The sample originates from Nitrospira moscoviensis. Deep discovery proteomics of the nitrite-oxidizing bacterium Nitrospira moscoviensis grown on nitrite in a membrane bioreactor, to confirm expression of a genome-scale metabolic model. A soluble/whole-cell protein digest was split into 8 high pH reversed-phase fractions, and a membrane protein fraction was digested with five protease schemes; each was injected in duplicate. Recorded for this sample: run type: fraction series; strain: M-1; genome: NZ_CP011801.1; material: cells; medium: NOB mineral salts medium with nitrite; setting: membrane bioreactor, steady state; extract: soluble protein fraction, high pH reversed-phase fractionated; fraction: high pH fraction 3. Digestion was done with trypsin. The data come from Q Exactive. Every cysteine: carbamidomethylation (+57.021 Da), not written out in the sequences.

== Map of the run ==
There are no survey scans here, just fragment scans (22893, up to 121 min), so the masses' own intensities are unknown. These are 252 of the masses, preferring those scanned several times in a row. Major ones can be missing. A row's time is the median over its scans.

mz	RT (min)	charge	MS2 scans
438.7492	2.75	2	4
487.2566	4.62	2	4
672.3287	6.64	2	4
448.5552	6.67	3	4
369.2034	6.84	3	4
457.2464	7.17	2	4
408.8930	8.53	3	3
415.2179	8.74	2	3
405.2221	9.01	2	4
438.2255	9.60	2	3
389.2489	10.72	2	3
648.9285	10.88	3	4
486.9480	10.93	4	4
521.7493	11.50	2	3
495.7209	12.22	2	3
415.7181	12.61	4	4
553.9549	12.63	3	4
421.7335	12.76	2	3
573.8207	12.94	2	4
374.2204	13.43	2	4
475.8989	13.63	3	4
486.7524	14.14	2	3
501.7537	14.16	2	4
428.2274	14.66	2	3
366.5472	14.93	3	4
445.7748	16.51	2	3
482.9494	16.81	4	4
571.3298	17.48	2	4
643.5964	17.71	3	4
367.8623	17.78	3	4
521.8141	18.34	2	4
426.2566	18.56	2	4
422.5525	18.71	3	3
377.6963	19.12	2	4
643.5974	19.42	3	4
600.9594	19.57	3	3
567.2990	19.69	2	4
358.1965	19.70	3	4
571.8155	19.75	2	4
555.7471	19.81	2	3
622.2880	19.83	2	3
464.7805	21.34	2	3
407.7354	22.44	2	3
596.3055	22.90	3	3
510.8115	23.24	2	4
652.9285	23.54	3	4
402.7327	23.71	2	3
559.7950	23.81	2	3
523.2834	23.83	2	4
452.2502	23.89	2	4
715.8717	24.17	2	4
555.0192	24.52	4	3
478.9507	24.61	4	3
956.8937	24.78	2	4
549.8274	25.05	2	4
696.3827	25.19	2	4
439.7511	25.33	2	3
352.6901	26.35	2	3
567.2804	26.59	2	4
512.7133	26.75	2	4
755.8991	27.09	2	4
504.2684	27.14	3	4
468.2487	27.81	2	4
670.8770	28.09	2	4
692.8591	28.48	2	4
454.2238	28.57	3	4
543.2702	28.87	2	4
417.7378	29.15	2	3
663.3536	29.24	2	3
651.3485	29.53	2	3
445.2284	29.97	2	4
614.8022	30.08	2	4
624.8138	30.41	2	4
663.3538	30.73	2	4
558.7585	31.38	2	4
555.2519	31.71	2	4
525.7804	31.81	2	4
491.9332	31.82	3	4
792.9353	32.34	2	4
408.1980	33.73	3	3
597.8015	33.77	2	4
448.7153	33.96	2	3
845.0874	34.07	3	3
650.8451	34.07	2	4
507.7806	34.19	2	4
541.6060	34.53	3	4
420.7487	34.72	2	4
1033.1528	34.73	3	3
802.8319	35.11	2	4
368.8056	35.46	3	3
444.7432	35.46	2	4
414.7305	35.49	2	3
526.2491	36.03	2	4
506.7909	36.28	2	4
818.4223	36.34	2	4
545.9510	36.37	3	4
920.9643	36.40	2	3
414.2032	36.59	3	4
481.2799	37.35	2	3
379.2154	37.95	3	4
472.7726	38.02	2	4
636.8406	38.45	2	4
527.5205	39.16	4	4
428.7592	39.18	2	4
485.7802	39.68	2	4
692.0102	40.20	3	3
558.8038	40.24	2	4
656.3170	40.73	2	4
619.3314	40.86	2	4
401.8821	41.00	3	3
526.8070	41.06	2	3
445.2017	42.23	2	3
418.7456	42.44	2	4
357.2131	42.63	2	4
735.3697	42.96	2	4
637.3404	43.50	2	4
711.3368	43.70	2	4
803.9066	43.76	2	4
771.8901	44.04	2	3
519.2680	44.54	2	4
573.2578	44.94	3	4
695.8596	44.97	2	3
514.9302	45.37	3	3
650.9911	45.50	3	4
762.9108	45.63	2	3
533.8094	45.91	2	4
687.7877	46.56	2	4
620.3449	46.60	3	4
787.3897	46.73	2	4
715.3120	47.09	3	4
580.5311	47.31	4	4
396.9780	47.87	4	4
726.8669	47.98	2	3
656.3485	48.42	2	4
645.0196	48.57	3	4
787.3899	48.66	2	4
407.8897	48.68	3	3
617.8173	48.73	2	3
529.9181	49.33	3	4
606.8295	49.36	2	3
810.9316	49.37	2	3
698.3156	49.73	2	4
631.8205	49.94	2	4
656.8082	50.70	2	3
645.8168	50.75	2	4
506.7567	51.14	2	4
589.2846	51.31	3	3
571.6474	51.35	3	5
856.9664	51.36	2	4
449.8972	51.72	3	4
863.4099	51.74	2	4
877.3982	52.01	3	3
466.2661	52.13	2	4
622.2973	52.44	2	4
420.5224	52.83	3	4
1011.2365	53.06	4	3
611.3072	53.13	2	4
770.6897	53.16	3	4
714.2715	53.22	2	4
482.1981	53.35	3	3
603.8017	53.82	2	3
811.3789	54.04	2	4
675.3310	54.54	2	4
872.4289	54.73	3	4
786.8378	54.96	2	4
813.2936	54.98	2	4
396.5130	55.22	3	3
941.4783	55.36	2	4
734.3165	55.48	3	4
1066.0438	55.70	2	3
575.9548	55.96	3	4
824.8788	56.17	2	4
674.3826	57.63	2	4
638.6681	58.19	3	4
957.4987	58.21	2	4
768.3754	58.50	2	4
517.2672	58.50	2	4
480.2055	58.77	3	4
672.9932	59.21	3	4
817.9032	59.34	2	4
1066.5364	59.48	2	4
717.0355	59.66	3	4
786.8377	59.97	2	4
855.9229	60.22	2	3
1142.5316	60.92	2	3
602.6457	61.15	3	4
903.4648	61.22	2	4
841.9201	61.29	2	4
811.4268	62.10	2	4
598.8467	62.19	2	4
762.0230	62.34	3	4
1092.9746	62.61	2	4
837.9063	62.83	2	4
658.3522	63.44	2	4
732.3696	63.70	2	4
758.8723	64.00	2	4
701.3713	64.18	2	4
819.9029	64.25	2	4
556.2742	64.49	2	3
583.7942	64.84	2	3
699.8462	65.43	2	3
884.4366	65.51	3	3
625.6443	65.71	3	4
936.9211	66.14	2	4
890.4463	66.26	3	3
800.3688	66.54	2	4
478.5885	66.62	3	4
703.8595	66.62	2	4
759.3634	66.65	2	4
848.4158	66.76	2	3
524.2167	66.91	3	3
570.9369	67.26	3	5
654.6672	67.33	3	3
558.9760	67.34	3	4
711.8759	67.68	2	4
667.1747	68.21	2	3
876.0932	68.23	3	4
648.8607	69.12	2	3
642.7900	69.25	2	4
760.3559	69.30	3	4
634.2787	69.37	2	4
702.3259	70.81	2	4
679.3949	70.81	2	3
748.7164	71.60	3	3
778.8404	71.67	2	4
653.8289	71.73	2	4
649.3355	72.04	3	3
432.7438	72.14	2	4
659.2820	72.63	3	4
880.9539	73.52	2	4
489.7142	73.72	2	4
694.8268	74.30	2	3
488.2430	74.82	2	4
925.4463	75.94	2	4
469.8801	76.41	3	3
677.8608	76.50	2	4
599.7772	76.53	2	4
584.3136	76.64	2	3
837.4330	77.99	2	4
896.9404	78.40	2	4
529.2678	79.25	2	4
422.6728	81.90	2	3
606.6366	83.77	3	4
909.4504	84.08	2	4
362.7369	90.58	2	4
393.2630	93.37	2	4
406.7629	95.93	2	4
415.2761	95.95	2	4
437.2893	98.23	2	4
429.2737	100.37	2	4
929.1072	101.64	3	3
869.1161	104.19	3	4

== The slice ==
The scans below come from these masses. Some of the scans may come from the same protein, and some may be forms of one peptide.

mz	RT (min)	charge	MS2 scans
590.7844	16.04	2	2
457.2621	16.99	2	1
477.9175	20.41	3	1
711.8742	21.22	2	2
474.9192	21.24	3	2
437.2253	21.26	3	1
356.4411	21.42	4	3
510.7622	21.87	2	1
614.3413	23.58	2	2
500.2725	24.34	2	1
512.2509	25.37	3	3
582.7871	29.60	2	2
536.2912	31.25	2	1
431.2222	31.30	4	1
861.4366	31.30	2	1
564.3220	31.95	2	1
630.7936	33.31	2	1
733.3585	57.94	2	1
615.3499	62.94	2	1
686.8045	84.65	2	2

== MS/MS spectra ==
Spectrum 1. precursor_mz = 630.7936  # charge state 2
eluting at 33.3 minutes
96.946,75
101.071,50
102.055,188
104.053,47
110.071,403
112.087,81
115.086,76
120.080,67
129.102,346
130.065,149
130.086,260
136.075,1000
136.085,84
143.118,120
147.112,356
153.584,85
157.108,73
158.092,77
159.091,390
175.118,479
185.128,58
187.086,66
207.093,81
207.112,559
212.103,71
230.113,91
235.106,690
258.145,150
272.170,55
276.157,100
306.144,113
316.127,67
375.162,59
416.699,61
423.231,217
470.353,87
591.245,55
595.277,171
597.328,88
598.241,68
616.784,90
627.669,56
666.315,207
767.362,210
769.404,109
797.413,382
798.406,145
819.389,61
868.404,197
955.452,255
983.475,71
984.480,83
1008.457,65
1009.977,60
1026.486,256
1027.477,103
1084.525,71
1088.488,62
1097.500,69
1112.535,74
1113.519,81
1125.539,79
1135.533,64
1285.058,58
Annotation:
112.087,imm(R-NH3)
120.080,imm(F)
136.075,imm(Y)
157.108,y1-H2O
158.092,y1-NH3
175.118,y1
207.112,a2
212.103,AAS-H2O internal
230.113,AAS internal
235.106,b2
306.144,b3
375.162,b4-H2O
423.231,y3
595.277,b6
666.315,b7
767.362,y7
868.404,y8
955.452,y9
1008.457,y10-H2O
1026.486,y10
Suggested sequence: YAASTTAGDFTR
Confidence in the match: very strong, 99%
From: Lipoprotein (NITMOv2_3178, A0A0K2GG27)

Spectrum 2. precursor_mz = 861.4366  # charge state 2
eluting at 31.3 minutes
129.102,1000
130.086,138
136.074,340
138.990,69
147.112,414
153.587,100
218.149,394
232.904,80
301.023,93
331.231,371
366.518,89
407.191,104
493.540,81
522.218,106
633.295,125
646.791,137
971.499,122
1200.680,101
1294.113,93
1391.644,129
Annotation:
129.102,y1-H2O
130.086,y1-NH3
136.074,imm(Y)
147.112,y1
218.149,y2
331.231,y3
407.191,b3
522.218,b4
646.791,b10++
1391.644,b11
Suggested sequence: YKDDKTNTYYVLAK
Confidence in the match: strong, 90%
From: Lipoprotein (NITMOv2_3178, A0A0K2GG27)

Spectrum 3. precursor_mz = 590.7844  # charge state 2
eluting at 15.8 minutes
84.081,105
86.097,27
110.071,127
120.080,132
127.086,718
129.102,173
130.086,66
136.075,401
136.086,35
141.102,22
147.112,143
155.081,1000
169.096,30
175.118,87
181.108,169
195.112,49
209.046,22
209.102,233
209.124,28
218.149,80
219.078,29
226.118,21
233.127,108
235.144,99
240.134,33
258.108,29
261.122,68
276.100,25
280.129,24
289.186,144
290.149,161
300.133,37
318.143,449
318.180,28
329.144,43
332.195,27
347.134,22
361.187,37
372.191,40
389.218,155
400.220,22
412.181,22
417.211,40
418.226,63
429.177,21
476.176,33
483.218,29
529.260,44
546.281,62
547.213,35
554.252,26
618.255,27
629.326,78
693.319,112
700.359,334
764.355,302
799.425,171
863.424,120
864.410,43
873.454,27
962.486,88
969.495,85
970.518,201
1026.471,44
Annotation:
84.081,imm(K-NH3)
127.086,a2
129.102,y1-H2O
130.086,y1-NH3
136.075,imm(Y)
147.112,y1
155.081,b2
218.149,y2
219.078,AM[+15.9949] internal
233.127,PY-CO internal
258.108,QE internal
261.122,PY internal
276.100,M[+15.9949]Q internal
289.186,y3
290.149,a3
300.133,b3-H2O
318.143,b3
329.144,QEA internal
347.134,AM[+15.9949]Q internal
389.218,a4
400.220,y4-H2O
417.211,b4
418.226,y4
476.176,AM[+15.9949]QE internal
529.260,y5-NH3
546.281,y5
629.326,y6-CH4SO
693.319,y6
700.359,y7-CH4SO
764.355,y7
799.425,y8-CH4SO
863.424,y8
962.486,y9-CH4SO
Suggested sequence: GPYVAM[+15.9949]QEAAK
Confidence in the match: very strong, 99%
From: Putative oxidoreductase (NITMOv2_0018, A0A0K2G7A5)

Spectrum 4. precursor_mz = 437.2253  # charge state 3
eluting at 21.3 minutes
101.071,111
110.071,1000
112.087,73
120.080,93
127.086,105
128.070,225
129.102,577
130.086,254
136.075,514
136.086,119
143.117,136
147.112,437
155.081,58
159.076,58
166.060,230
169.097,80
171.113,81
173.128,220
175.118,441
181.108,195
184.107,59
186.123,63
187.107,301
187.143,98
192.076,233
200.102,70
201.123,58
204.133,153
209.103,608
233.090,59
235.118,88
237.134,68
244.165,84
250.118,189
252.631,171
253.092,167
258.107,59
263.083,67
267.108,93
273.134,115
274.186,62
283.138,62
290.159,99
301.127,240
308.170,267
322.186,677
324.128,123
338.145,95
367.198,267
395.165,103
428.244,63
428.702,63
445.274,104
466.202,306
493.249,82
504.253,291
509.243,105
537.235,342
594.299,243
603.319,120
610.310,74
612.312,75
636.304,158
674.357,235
Annotation:
110.071,imm(H)
129.102,y1-H2O
130.086,y1-NH3
136.075,imm(Y)
143.117,AV-CO internal
147.112,y1
171.113,AV internal
181.108,a2
186.123,y2-H2O
187.107,y2-NH3
200.102,GAA internal
204.133,y2
209.103,b2
237.134,VH internal
252.631,y4++
258.107,EGA internal
267.108,HE internal
273.134,HY-CO internal
301.127,HY internal
308.170,AVH internal
324.128,HEG internal
338.145,b3
367.198,y3
395.165,b4
466.202,b5
504.253,y4
509.243,a6
537.235,b6
603.319,y5
636.304,b7
674.357,y6
Suggested sequence: AHEGAAVAVHYGK
Confidence in the match: very strong, 99%
From: Putative oxidoreductase (NITMOv2_0018, A0A0K2G7A5)

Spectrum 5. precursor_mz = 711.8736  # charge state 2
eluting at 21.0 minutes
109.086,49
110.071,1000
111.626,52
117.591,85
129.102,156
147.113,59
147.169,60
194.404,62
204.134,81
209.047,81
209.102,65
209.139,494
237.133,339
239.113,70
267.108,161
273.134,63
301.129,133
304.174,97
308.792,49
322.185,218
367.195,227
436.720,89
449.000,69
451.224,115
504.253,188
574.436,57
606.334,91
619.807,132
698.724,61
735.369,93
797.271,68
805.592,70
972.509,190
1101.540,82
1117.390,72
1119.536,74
Relative to scan 4, the neutral mass is about 113.08 Da heavier. The peaks in common include that scan's y1, y2, y3 and y4. Moved by the same mass: that scan's b2 to 322.185 (b3 here), b3 to 451.224 (b4 here).
Annotation:
110.071,imm(H)
129.102,y1-H2O
147.113,y1
204.134,y2
209.102,AH internal
209.139,VH-CO internal
237.133,VH internal
239.113,HE-CO internal
267.108,HE internal
273.134,HY-CO internal
301.129,HY internal
304.174,b3-H2O
322.185,b3
367.195,y3
451.224,b4
504.253,y4
619.807,y12++
972.509,y10
1101.540,y11
Suggested sequence: LAHEGAAVAVHYGK
Confidence in the match: very strong, 99%
From: Putative oxidoreductase (NITMOv2_0018, A0A0K2G7A5)

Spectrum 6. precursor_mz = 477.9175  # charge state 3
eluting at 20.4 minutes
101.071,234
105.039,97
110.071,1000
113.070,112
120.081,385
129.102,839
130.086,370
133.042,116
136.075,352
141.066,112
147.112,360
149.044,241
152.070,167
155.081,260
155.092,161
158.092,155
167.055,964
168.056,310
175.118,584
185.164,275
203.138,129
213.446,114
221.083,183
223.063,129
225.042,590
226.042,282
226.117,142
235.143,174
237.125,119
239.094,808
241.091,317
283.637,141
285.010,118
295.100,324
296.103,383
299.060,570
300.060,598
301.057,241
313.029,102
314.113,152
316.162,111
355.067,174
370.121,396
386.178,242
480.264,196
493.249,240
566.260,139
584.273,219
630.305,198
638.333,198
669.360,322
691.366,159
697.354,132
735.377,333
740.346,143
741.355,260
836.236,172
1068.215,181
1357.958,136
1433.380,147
Annotation:
110.071,imm(H)
158.092,y1-NH3
175.118,y1
283.637,b5-H2O++
386.178,b3
480.264,y4
566.260,b5-H2O
584.273,b5
638.333,y6
669.360,a6
697.354,b6
735.377,y7
Suggested sequence: DRNPTIPGTPAHR
Confidence in the match: very strong, 99%
From: Uncharacterized protein (NITMOv2_1867, A0A0K2GCG0)

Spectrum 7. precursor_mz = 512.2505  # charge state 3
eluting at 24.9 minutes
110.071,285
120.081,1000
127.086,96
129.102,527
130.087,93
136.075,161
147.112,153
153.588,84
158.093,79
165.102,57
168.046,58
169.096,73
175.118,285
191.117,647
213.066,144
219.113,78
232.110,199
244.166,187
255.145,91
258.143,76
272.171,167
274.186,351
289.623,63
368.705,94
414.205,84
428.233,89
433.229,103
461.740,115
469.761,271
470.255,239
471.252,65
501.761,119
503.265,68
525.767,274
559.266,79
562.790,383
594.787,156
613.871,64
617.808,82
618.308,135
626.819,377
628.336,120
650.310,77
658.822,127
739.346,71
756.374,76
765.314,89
Annotation:
120.081,imm(F)
158.093,y1-NH3
175.118,y1
191.117,a2
219.113,b2
274.186,y2
469.761,y8-CH4SO++
501.761,y8++
559.266,y9++
562.790,y10-CH4SO++
594.787,y10++
626.819,y11-CH4SO++
628.336,y5
650.310,y11-NH3++
658.822,y11++
Suggested sequence: AFQADM[+15.9949]ARPQEVR
Confidence in the match: very strong, 99%
From: Putative oxidoreductase (NITMOv2_0018, A0A0K2G7A5)

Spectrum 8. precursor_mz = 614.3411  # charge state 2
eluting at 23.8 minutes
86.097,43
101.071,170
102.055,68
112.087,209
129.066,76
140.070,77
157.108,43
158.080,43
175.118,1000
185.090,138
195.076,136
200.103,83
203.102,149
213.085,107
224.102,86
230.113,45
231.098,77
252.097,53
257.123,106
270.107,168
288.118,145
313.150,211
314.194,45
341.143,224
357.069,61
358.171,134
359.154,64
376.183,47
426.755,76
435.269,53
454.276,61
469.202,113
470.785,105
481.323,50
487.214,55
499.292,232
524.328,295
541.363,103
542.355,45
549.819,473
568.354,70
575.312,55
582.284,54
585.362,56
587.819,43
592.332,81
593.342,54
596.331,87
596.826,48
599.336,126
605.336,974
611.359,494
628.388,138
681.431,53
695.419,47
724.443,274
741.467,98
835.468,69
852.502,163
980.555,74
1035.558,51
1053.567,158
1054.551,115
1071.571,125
Annotation:
86.097,imm(L/I)
101.071,imm(Q)
102.055,a1
112.087,imm(R-NH3)
129.066,GA internal
157.108,y1-H2O
175.118,y1
185.090,SP internal
200.103,AQ internal
203.102,a2
213.085,b2-H2O
230.113,TGA internal
231.098,b2
257.123,GAQ internal
270.107,b3-H2O
288.118,b3
314.194,y2-NH3
341.143,b4-H2O
358.171,TGAQ internal
359.154,b4
426.755,y7-NH3++
435.269,y7++
454.276,SPLR internal
469.202,b5-H2O
470.785,y8++
487.214,b5
499.292,y9++
524.328,y4-NH3
541.363,y4
549.819,y10++
582.284,b6-H2O
605.336,p-H2O++
611.359,y5-NH3
628.388,y5
724.443,y6-NH3
741.467,y6
852.502,y7-NH3
980.555,y9-NH3
1035.558,b10-H2O
1053.567,b10
Suggested sequence: ETGAQLSPLRR
Confidence in the match: very strong, 99%
From: Putative oxidoreductase (NITMOv2_0018, A0A0K2G7A5)

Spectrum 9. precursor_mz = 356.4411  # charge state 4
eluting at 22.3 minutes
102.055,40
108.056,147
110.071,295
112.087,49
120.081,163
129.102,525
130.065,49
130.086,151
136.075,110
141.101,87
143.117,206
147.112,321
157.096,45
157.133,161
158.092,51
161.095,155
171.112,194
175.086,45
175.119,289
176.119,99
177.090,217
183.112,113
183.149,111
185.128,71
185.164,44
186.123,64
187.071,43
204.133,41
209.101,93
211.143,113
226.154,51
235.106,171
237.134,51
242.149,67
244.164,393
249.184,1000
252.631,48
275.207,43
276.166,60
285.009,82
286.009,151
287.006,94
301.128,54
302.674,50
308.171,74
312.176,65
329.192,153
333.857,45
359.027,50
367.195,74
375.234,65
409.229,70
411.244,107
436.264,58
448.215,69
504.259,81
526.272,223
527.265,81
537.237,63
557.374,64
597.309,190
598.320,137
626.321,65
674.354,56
Same neutral mass as scan 5, in a different charge state. Recurring here: that scan's y1, y2, y3 and y4.
Annotation:
102.055,imm(E)
110.071,imm(H)
129.102,y1-H2O
130.086,y1-NH3
136.075,imm(Y)
147.112,y1
157.133,a2
185.128,b2
186.123,y2-H2O
204.133,y2
252.631,y4++
367.195,y3
504.259,y4
674.354,y6
Suggested sequence: LAHEGAAVAVHYGK
Confidence in the match: strong, 90%
From: Putative oxidoreductase (NITMOv2_0018, A0A0K2G7A5)

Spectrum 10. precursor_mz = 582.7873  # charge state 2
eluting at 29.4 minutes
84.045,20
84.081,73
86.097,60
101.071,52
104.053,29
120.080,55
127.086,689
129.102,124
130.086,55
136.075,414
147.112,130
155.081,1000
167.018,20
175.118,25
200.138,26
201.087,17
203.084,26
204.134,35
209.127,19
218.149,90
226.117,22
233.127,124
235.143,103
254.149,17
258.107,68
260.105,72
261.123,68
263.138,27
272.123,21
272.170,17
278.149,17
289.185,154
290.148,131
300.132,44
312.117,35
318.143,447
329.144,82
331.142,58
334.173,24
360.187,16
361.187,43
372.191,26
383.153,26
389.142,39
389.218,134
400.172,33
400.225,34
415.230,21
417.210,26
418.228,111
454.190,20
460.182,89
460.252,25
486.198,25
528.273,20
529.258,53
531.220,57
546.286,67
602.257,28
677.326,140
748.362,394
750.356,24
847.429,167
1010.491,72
Compared with scan 3, the neutral mass is about 15.99 Da lighter. The peaks in common include that scan's b2, b3, b4, y1, y2, y3, y4 and y5. Moved by the same mass: that scan's y6 to 677.326, y7 to 748.362, y8 to 847.429.
Annotation:
84.045,imm(E-H2O)
84.081,imm(K-NH3)
101.071,imm(Q)
104.053,imm(M)
127.086,a2
129.102,y1-H2O
130.086,y1-NH3
136.075,imm(Y)
147.112,y1
155.081,b2
200.138,y2-H2O
201.087,EA internal
203.084,AM internal
218.149,y2
233.127,PY-CO internal
235.143,YV-CO internal
258.107,QE internal
260.105,MQ internal
261.123,PY internal
263.138,YV internal
272.123,EAA internal
289.185,y3
290.148,a3
300.132,b3-H2O
318.143,b3
329.144,QEA internal
331.142,AMQ internal
334.173,YVA internal
360.187,PYV internal
389.218,a4
417.210,b4
418.228,y4
460.182,AMQE internal
528.273,y5-H2O
529.258,y5-NH3
546.286,y5
677.326,y6
748.362,y7
847.429,y8
1010.491,y9
Suggested sequence: GPYVAMQEAAK
Confidence in the match: very strong, 99%
From: Putative oxidoreductase (NITMOv2_0018, A0A0K2G7A5)

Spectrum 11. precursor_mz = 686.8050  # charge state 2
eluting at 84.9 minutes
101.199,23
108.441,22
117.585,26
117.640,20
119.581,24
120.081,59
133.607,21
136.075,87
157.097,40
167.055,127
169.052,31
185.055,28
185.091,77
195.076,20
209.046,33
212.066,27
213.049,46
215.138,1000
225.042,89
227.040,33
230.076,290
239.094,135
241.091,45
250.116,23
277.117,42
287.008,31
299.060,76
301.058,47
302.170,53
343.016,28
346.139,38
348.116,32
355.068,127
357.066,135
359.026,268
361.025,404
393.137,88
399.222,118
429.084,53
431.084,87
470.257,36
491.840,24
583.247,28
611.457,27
Annotation:
120.081,imm(F)
136.075,imm(Y)
157.097,PS-CO internal
185.091,PS internal
212.066,b2-H2O
213.049,b2-NH3
215.138,y2
230.076,b2
277.117,FE internal
302.170,y3
393.137,b3
399.222,y4
470.257,y5
Suggested sequence: DNYFEYAAPSPV
Confidence in the match: very strong, 99%
From: 6-carboxy-5,6,7,8-tetrahydropterin synthase (PTS, A0A0K2GHM0)

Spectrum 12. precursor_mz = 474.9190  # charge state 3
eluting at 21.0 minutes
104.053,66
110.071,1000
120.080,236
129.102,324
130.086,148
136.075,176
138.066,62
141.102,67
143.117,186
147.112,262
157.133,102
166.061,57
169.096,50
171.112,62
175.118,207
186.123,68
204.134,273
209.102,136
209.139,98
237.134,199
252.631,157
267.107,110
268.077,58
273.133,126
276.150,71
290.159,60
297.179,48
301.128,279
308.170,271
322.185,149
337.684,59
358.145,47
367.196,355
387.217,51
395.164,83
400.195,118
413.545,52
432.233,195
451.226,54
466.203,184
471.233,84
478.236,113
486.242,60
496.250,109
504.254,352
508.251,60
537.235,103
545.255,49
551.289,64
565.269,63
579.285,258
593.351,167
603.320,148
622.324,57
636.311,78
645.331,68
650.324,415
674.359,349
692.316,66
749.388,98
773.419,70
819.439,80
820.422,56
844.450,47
The same neutral mass as scan 9, in a different charge state. Recurring here: scan 9's y1, y2, y3, y4, y4++ and y6.
Annotation:
110.071,imm(H)
129.102,y1-H2O
130.086,y1-NH3
136.075,imm(Y)
143.117,AV-CO internal
147.112,y1
157.133,a2
171.112,AV internal
186.123,y2-H2O
204.134,y2
209.102,AH internal
209.139,VH-CO internal
237.134,VH internal
252.631,y4++
267.107,HE internal
273.133,HY-CO internal
301.128,HY internal
308.170,AVH internal
322.185,b3
337.684,y6++
367.196,y3
387.217,y7++
395.164,AHEG internal
400.195,VHY internal
413.545,y12+++
451.226,b4
471.233,AVHY internal
486.242,y4-H2O
504.254,y4
508.251,b5
551.289,y11++
579.285,b6
603.320,y5
622.324,a7
650.324,b7
674.359,y6
749.388,b8
773.419,y7
820.422,b9
Suggested sequence: LAHEGAAVAVHYGK
Confidence in the match: very strong, 99%
From: Putative oxidoreductase (NITMOv2_0018, A0A0K2G7A5)

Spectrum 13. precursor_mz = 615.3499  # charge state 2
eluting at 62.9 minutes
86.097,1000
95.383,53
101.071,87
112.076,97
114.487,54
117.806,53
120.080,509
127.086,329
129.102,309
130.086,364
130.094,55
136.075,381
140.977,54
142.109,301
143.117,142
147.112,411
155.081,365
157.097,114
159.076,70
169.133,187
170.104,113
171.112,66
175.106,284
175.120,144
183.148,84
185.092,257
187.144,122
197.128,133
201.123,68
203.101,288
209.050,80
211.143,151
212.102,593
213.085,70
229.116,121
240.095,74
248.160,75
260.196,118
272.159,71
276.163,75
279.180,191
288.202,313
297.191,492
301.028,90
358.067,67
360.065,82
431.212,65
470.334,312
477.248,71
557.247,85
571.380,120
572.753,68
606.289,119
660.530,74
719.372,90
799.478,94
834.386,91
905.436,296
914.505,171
Annotation:
86.097,imm(L/I)
129.102,y1-H2O
130.086,y1-NH3
147.112,y1
175.106,a2
185.092,b2-H2O
203.101,b2
260.196,y2
431.212,b4
470.334,y4
571.380,y5
799.478,y7
914.505,y8
Suggested sequence: TTLDIDTPILK
Confidence in the match: very strong, 99%
From: Uncharacterized protein (NITMOv2_3206, A0A0K2GF68)
Likely also present: GPGIADIEQAMK, charge 2, m/z 615.31; its peaks: b2 155.081, b3 212.102, y4 477.248, y5 606.289, y6 719.372, y8 905.436

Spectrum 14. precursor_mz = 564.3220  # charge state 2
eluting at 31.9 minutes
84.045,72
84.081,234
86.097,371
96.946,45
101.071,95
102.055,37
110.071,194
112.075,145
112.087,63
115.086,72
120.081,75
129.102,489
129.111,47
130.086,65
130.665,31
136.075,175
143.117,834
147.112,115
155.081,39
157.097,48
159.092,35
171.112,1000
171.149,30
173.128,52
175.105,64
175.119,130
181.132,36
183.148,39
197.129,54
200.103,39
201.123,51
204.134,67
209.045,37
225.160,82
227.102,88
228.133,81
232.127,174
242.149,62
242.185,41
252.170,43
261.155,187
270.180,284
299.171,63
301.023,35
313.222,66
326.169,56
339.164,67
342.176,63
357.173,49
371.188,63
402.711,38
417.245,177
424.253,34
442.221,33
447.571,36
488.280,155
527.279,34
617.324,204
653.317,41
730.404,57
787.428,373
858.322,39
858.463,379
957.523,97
Annotation:
84.045,imm(E-H2O)
84.081,imm(K-NH3)
86.097,imm(L/I)
102.055,imm(E)
129.102,y1-H2O
130.086,y1-NH3
143.117,a2
147.112,y1
171.112,b2
204.134,y2
228.133,AK[+27.9949] internal
242.149,AGI internal
242.185,a3
252.170,b3-H2O
261.155,y3
270.180,b3
339.164,EAK[+27.9949]-H2O internal
342.176,AK[+27.9949]GG internal
357.173,EAK[+27.9949] internal
371.188,AGIE internal
417.245,y4
488.280,y5
617.324,y6
730.404,y7
787.428,y8
858.463,y9
957.523,y10
Suggested sequence: AVVAGIEAK[+27.9949]GGK
Confidence in the match: strong, 90%
From: Putative oxidoreductase (NITMOv2_0018, A0A0K2G7A5)

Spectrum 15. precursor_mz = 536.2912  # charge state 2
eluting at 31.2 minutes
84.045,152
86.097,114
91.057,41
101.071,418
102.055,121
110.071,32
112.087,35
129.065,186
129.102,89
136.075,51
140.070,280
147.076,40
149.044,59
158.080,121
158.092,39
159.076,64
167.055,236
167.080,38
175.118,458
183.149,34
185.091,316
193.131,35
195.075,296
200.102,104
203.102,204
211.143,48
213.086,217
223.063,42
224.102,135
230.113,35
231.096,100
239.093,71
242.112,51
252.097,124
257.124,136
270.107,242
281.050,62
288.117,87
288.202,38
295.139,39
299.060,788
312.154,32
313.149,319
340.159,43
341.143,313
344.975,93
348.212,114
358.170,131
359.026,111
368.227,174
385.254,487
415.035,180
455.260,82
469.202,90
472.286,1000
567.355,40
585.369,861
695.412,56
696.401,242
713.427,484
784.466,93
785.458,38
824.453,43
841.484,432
Compared with scan 8, this peptide measures about 156.10 Da lighter. The peaks in common include that scan's b2, b3 and y1. Shifted by that mass: that scan's y4 to 385.254 (y3 here), y5 to 472.286 (y4 here), y6 to 585.369 (y5 here).
Annotation:
84.045,imm(E-H2O)
86.097,imm(L/I)
101.071,imm(Q)
102.055,a1
112.087,imm(R-NH3)
129.065,GA internal
158.092,y1-NH3
159.076,TG internal
167.080,SP-H2O internal
175.118,y1
183.149,PL-CO internal
185.091,SP internal
200.102,AQ internal
203.102,a2
211.143,PL internal
213.086,b2-H2O
230.113,TGA internal
231.096,b2
257.124,GAQ internal
270.107,b3-H2O
288.117,b3
288.202,y2
341.143,b4-H2O
348.212,y6-H2O++
358.170,TGAQ internal
368.227,y3-NH3
385.254,y3
455.260,y4-NH3
469.202,b5-H2O
472.286,y4
567.355,y5-H2O
585.369,y5
695.412,y6-H2O
696.401,y6-NH3
713.427,y6
784.466,y7
824.453,y8-NH3
841.484,y8
Suggested sequence: ETGAQLSPLR
Confidence in the match: very strong, 99%
From: Putative oxidoreductase (NITMOv2_0018, A0A0K2G7A5)

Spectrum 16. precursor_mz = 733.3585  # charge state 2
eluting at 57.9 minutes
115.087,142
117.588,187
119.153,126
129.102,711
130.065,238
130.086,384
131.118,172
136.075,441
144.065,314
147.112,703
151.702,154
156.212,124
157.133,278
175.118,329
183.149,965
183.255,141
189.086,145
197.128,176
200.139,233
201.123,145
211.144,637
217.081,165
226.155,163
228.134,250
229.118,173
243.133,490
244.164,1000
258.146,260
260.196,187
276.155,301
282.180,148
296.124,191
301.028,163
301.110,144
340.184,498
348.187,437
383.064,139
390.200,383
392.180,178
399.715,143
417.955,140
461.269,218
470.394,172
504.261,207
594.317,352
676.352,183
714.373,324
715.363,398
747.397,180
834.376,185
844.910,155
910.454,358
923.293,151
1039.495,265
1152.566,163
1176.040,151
Annotation:
129.102,y1-H2O
130.086,y1-NH3
136.075,imm(Y)
147.112,y1
189.086,a2
217.081,b2
296.124,b3-H2O
340.184,PLE internal
348.187,y3
461.269,y4
676.352,y6
747.397,y7
910.454,y8
1039.495,y9
1152.566,y10
Suggested sequence: DTPLEYANTISNK
Confidence in the match: very strong, 99%
From: Uncharacterized protein (NITMOv2_1644, A0A088NA15)

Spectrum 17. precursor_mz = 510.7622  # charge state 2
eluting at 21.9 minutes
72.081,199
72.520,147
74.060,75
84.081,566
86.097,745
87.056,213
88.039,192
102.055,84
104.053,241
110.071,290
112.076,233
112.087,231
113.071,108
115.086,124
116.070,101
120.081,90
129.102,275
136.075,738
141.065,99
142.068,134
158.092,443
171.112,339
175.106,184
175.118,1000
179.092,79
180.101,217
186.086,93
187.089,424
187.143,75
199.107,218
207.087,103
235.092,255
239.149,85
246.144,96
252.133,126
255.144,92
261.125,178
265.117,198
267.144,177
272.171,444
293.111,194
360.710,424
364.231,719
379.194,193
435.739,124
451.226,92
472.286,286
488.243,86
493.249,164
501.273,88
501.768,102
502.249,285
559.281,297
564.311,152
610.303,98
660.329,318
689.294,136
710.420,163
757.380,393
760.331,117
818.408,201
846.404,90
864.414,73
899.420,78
Annotation:
86.097,imm(L/I)
87.056,a1
88.039,imm(D)
102.055,imm(E)
112.087,imm(R-NH3)
120.081,imm(F)
158.092,a2
175.118,y1
186.086,b2
360.710,y5++
451.226,y3
502.249,p-NH3++
564.311,y4
818.408,y6-NH3
846.404,b7
Suggested sequence: NADRLFER
Confidence in the match: very strong, 99%
From: Lipoprotein (NITMOv2_3178, A0A0K2GG27)

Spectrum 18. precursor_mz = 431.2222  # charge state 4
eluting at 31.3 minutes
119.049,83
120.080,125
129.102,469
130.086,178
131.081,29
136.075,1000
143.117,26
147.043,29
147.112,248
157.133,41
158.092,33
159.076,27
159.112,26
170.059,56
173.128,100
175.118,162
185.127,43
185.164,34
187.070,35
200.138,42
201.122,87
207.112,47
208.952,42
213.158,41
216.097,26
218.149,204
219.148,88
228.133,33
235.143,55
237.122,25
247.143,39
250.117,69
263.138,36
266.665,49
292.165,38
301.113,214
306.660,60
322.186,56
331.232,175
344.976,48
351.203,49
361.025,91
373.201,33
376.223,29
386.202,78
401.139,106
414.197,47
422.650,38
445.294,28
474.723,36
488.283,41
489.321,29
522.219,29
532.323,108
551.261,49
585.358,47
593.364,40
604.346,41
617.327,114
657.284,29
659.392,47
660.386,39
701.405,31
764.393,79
The same neutral mass as scan 2, in a different charge state and at about the same time. The peaks in common include scan 2's b4, y1, y2 and y3.
Annotation:
129.102,y1-H2O
130.086,y1-NH3
136.075,imm(Y)
147.112,y1
200.138,y2-H2O
201.122,y2-NH3
218.149,y2
292.165,b2
331.232,y3
376.223,YVL internal
474.723,b8-H2O++
522.219,b4
593.364,y5
Suggested sequence: YKDDKTNTYYVLAK
Confidence in the match: strong, 90%
From: Lipoprotein (NITMOv2_3178, A0A0K2GG27)

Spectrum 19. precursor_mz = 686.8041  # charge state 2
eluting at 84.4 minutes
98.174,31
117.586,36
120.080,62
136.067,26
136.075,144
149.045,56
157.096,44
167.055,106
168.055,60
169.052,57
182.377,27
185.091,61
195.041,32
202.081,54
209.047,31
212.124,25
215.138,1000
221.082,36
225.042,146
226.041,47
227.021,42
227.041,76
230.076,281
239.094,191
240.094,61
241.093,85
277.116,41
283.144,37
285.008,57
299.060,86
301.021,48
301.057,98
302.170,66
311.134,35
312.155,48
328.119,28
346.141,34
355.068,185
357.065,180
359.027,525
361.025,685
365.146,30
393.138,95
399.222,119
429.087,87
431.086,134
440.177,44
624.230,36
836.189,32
Same precursor as scan 11 and at about the same time. Shared peaks include that scan's b2, b3, y2, y3 and y4.
Annotation:
120.080,imm(F)
136.075,imm(Y)
202.081,a2
215.138,y2
230.076,b2
302.170,y3
365.146,a3
393.138,b3
399.222,y4
440.177,YFE internal
Suggested sequence: DNYFEYAAPSPV
Confidence in the match: strong, 90%
From: 6-carboxy-5,6,7,8-tetrahydropterin synthase (PTS, A0A0K2GHM0)

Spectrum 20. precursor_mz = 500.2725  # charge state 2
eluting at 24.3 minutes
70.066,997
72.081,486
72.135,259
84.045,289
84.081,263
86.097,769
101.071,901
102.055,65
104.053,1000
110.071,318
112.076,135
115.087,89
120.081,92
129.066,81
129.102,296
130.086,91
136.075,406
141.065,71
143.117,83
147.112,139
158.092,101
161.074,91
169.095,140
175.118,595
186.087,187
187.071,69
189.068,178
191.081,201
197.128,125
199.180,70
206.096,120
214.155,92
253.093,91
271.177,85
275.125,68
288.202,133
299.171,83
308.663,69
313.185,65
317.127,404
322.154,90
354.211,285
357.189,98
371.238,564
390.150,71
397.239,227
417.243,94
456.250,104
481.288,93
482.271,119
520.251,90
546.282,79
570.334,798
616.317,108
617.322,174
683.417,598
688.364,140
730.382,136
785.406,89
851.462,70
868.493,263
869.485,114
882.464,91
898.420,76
Annotation:
70.066,imm(P)
72.081,imm(V)
84.045,imm(Q-NH3)
86.097,imm(L/I)
101.071,imm(Q)
104.053,imm(M)
158.092,y1-NH3
161.074,a2
175.118,y1
186.087,GQ internal
189.068,b2
197.128,PV internal
299.171,GQL internal
313.185,QLA internal
317.127,b3
354.211,y3-NH3
371.238,y3
481.288,y4-H2O
482.271,y4-NH3
570.334,y5
683.417,y6
851.462,y8-NH3
868.493,y8
Suggested sequence: MGQLAQPVR
Confidence in the match: very strong, 99%
From: Glutamate--tRNA ligase (gltX, A0A0K2GIC9)
Likely also present: ILHHDPPAAEEIR, charge 3, m/z 499.93; its peaks: y2 288.202, y3 417.243, y4 546.282, b5 616.317, y5 617.322, y6 688.364, y8 882.464

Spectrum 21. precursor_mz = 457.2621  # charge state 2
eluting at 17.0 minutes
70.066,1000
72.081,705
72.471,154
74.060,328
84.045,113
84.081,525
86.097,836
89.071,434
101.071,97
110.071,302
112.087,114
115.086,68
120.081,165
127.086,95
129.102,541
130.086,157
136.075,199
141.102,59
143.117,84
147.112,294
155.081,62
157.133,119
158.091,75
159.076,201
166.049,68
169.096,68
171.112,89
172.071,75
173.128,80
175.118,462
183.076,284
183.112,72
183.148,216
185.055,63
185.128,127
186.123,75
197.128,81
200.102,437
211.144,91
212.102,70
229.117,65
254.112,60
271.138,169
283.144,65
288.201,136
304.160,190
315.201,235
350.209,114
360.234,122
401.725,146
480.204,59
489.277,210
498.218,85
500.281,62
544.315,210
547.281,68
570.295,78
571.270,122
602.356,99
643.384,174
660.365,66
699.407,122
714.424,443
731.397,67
Annotation:
72.081,imm(V)
84.045,imm(Q-NH3)
86.097,imm(L/I)
101.071,imm(Q)
112.087,imm(R-NH3)
158.091,y1-NH3
175.118,y1
183.076,b2-NH3
200.102,b2
254.112,b3-NH3
271.138,b3
544.315,y5
643.384,y6
714.424,y7
Suggested sequence: AQAVAQLGR
Confidence in the match: very strong, 98%
From: NADH:ubiquinone reductase (non-electrogenic) (ndh, A0A0K2GB79)

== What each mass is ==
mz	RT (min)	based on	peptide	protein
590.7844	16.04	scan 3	GPYVAM[+15.9949]QEAAK	Putative oxidoreductase (A0A0K2G7A5)
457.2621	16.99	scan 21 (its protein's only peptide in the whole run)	AQAVAQLGR	ndh (rests on one peptide)
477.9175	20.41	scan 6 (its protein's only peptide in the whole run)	DRNPTIPGTPAHR	Uncharacterized protein (A0A0K2GCG0) (rests on one peptide)
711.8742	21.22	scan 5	LAHEGAAVAVHYGK	Putative oxidoreductase (A0A0K2G7A5)
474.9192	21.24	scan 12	LAHEGAAVAVHYGK	Putative oxidoreductase (A0A0K2G7A5)
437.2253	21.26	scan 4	AHEGAAVAVHYGK	Putative oxidoreductase (A0A0K2G7A5)
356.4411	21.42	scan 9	LAHEGAAVAVHYGK	Putative oxidoreductase (A0A0K2G7A5)
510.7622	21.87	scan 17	NADRLFER	Lipoprotein (A0A0K2GG27)
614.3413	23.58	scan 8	ETGAQLSPLRR	Putative oxidoreductase (A0A0K2G7A5)
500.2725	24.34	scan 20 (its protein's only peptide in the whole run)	MGQLAQPVR	gltX (rests on one peptide)
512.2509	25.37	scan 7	AFQADM[+15.9949]ARPQEVR	Putative oxidoreductase (A0A0K2G7A5)
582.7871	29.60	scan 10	GPYVAMQEAAK	Putative oxidoreductase (A0A0K2G7A5)
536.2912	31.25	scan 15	ETGAQLSPLR	Putative oxidoreductase (A0A0K2G7A5)
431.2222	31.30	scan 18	YKDDKTNTYYVLAK	Lipoprotein (A0A0K2GG27)
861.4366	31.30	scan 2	YKDDKTNTYYVLAK	Lipoprotein (A0A0K2GG27)
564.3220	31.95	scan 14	AVVAGIEAK[+27.9949]GGK	Putative oxidoreductase (A0A0K2G7A5)
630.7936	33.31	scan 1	YAASTTAGDFTR	Lipoprotein (A0A0K2GG27)
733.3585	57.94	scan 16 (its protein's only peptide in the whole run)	DTPLEYANTISNK	Uncharacterized protein (A0A088NA15) (rests on one peptide)
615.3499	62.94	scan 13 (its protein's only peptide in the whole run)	TTLDIDTPILK	Uncharacterized protein (A0A0K2GF68) (rests on one peptide)
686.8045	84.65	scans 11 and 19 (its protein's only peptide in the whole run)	DNYFEYAAPSPV	PTS (rests on one peptide)

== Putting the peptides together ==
- Scans 1, 2, 17 and 18: 3 peptides of Lipoprotein (NITMOv2_3178, A0A0K2GG27). These scans cover residues 91-102, 130-143 and 170-177 of its 188 residues.
- Scans 3, 4, 5, 7, 8, 9, 10, 12, 14 and 15: 7 peptides of Putative oxidoreductase (NITMOv2_0018, A0A0K2G7A5). These scans cover residues 26-39, 46-57, 60-72, 118-128 and 198-208 of its 243 residues.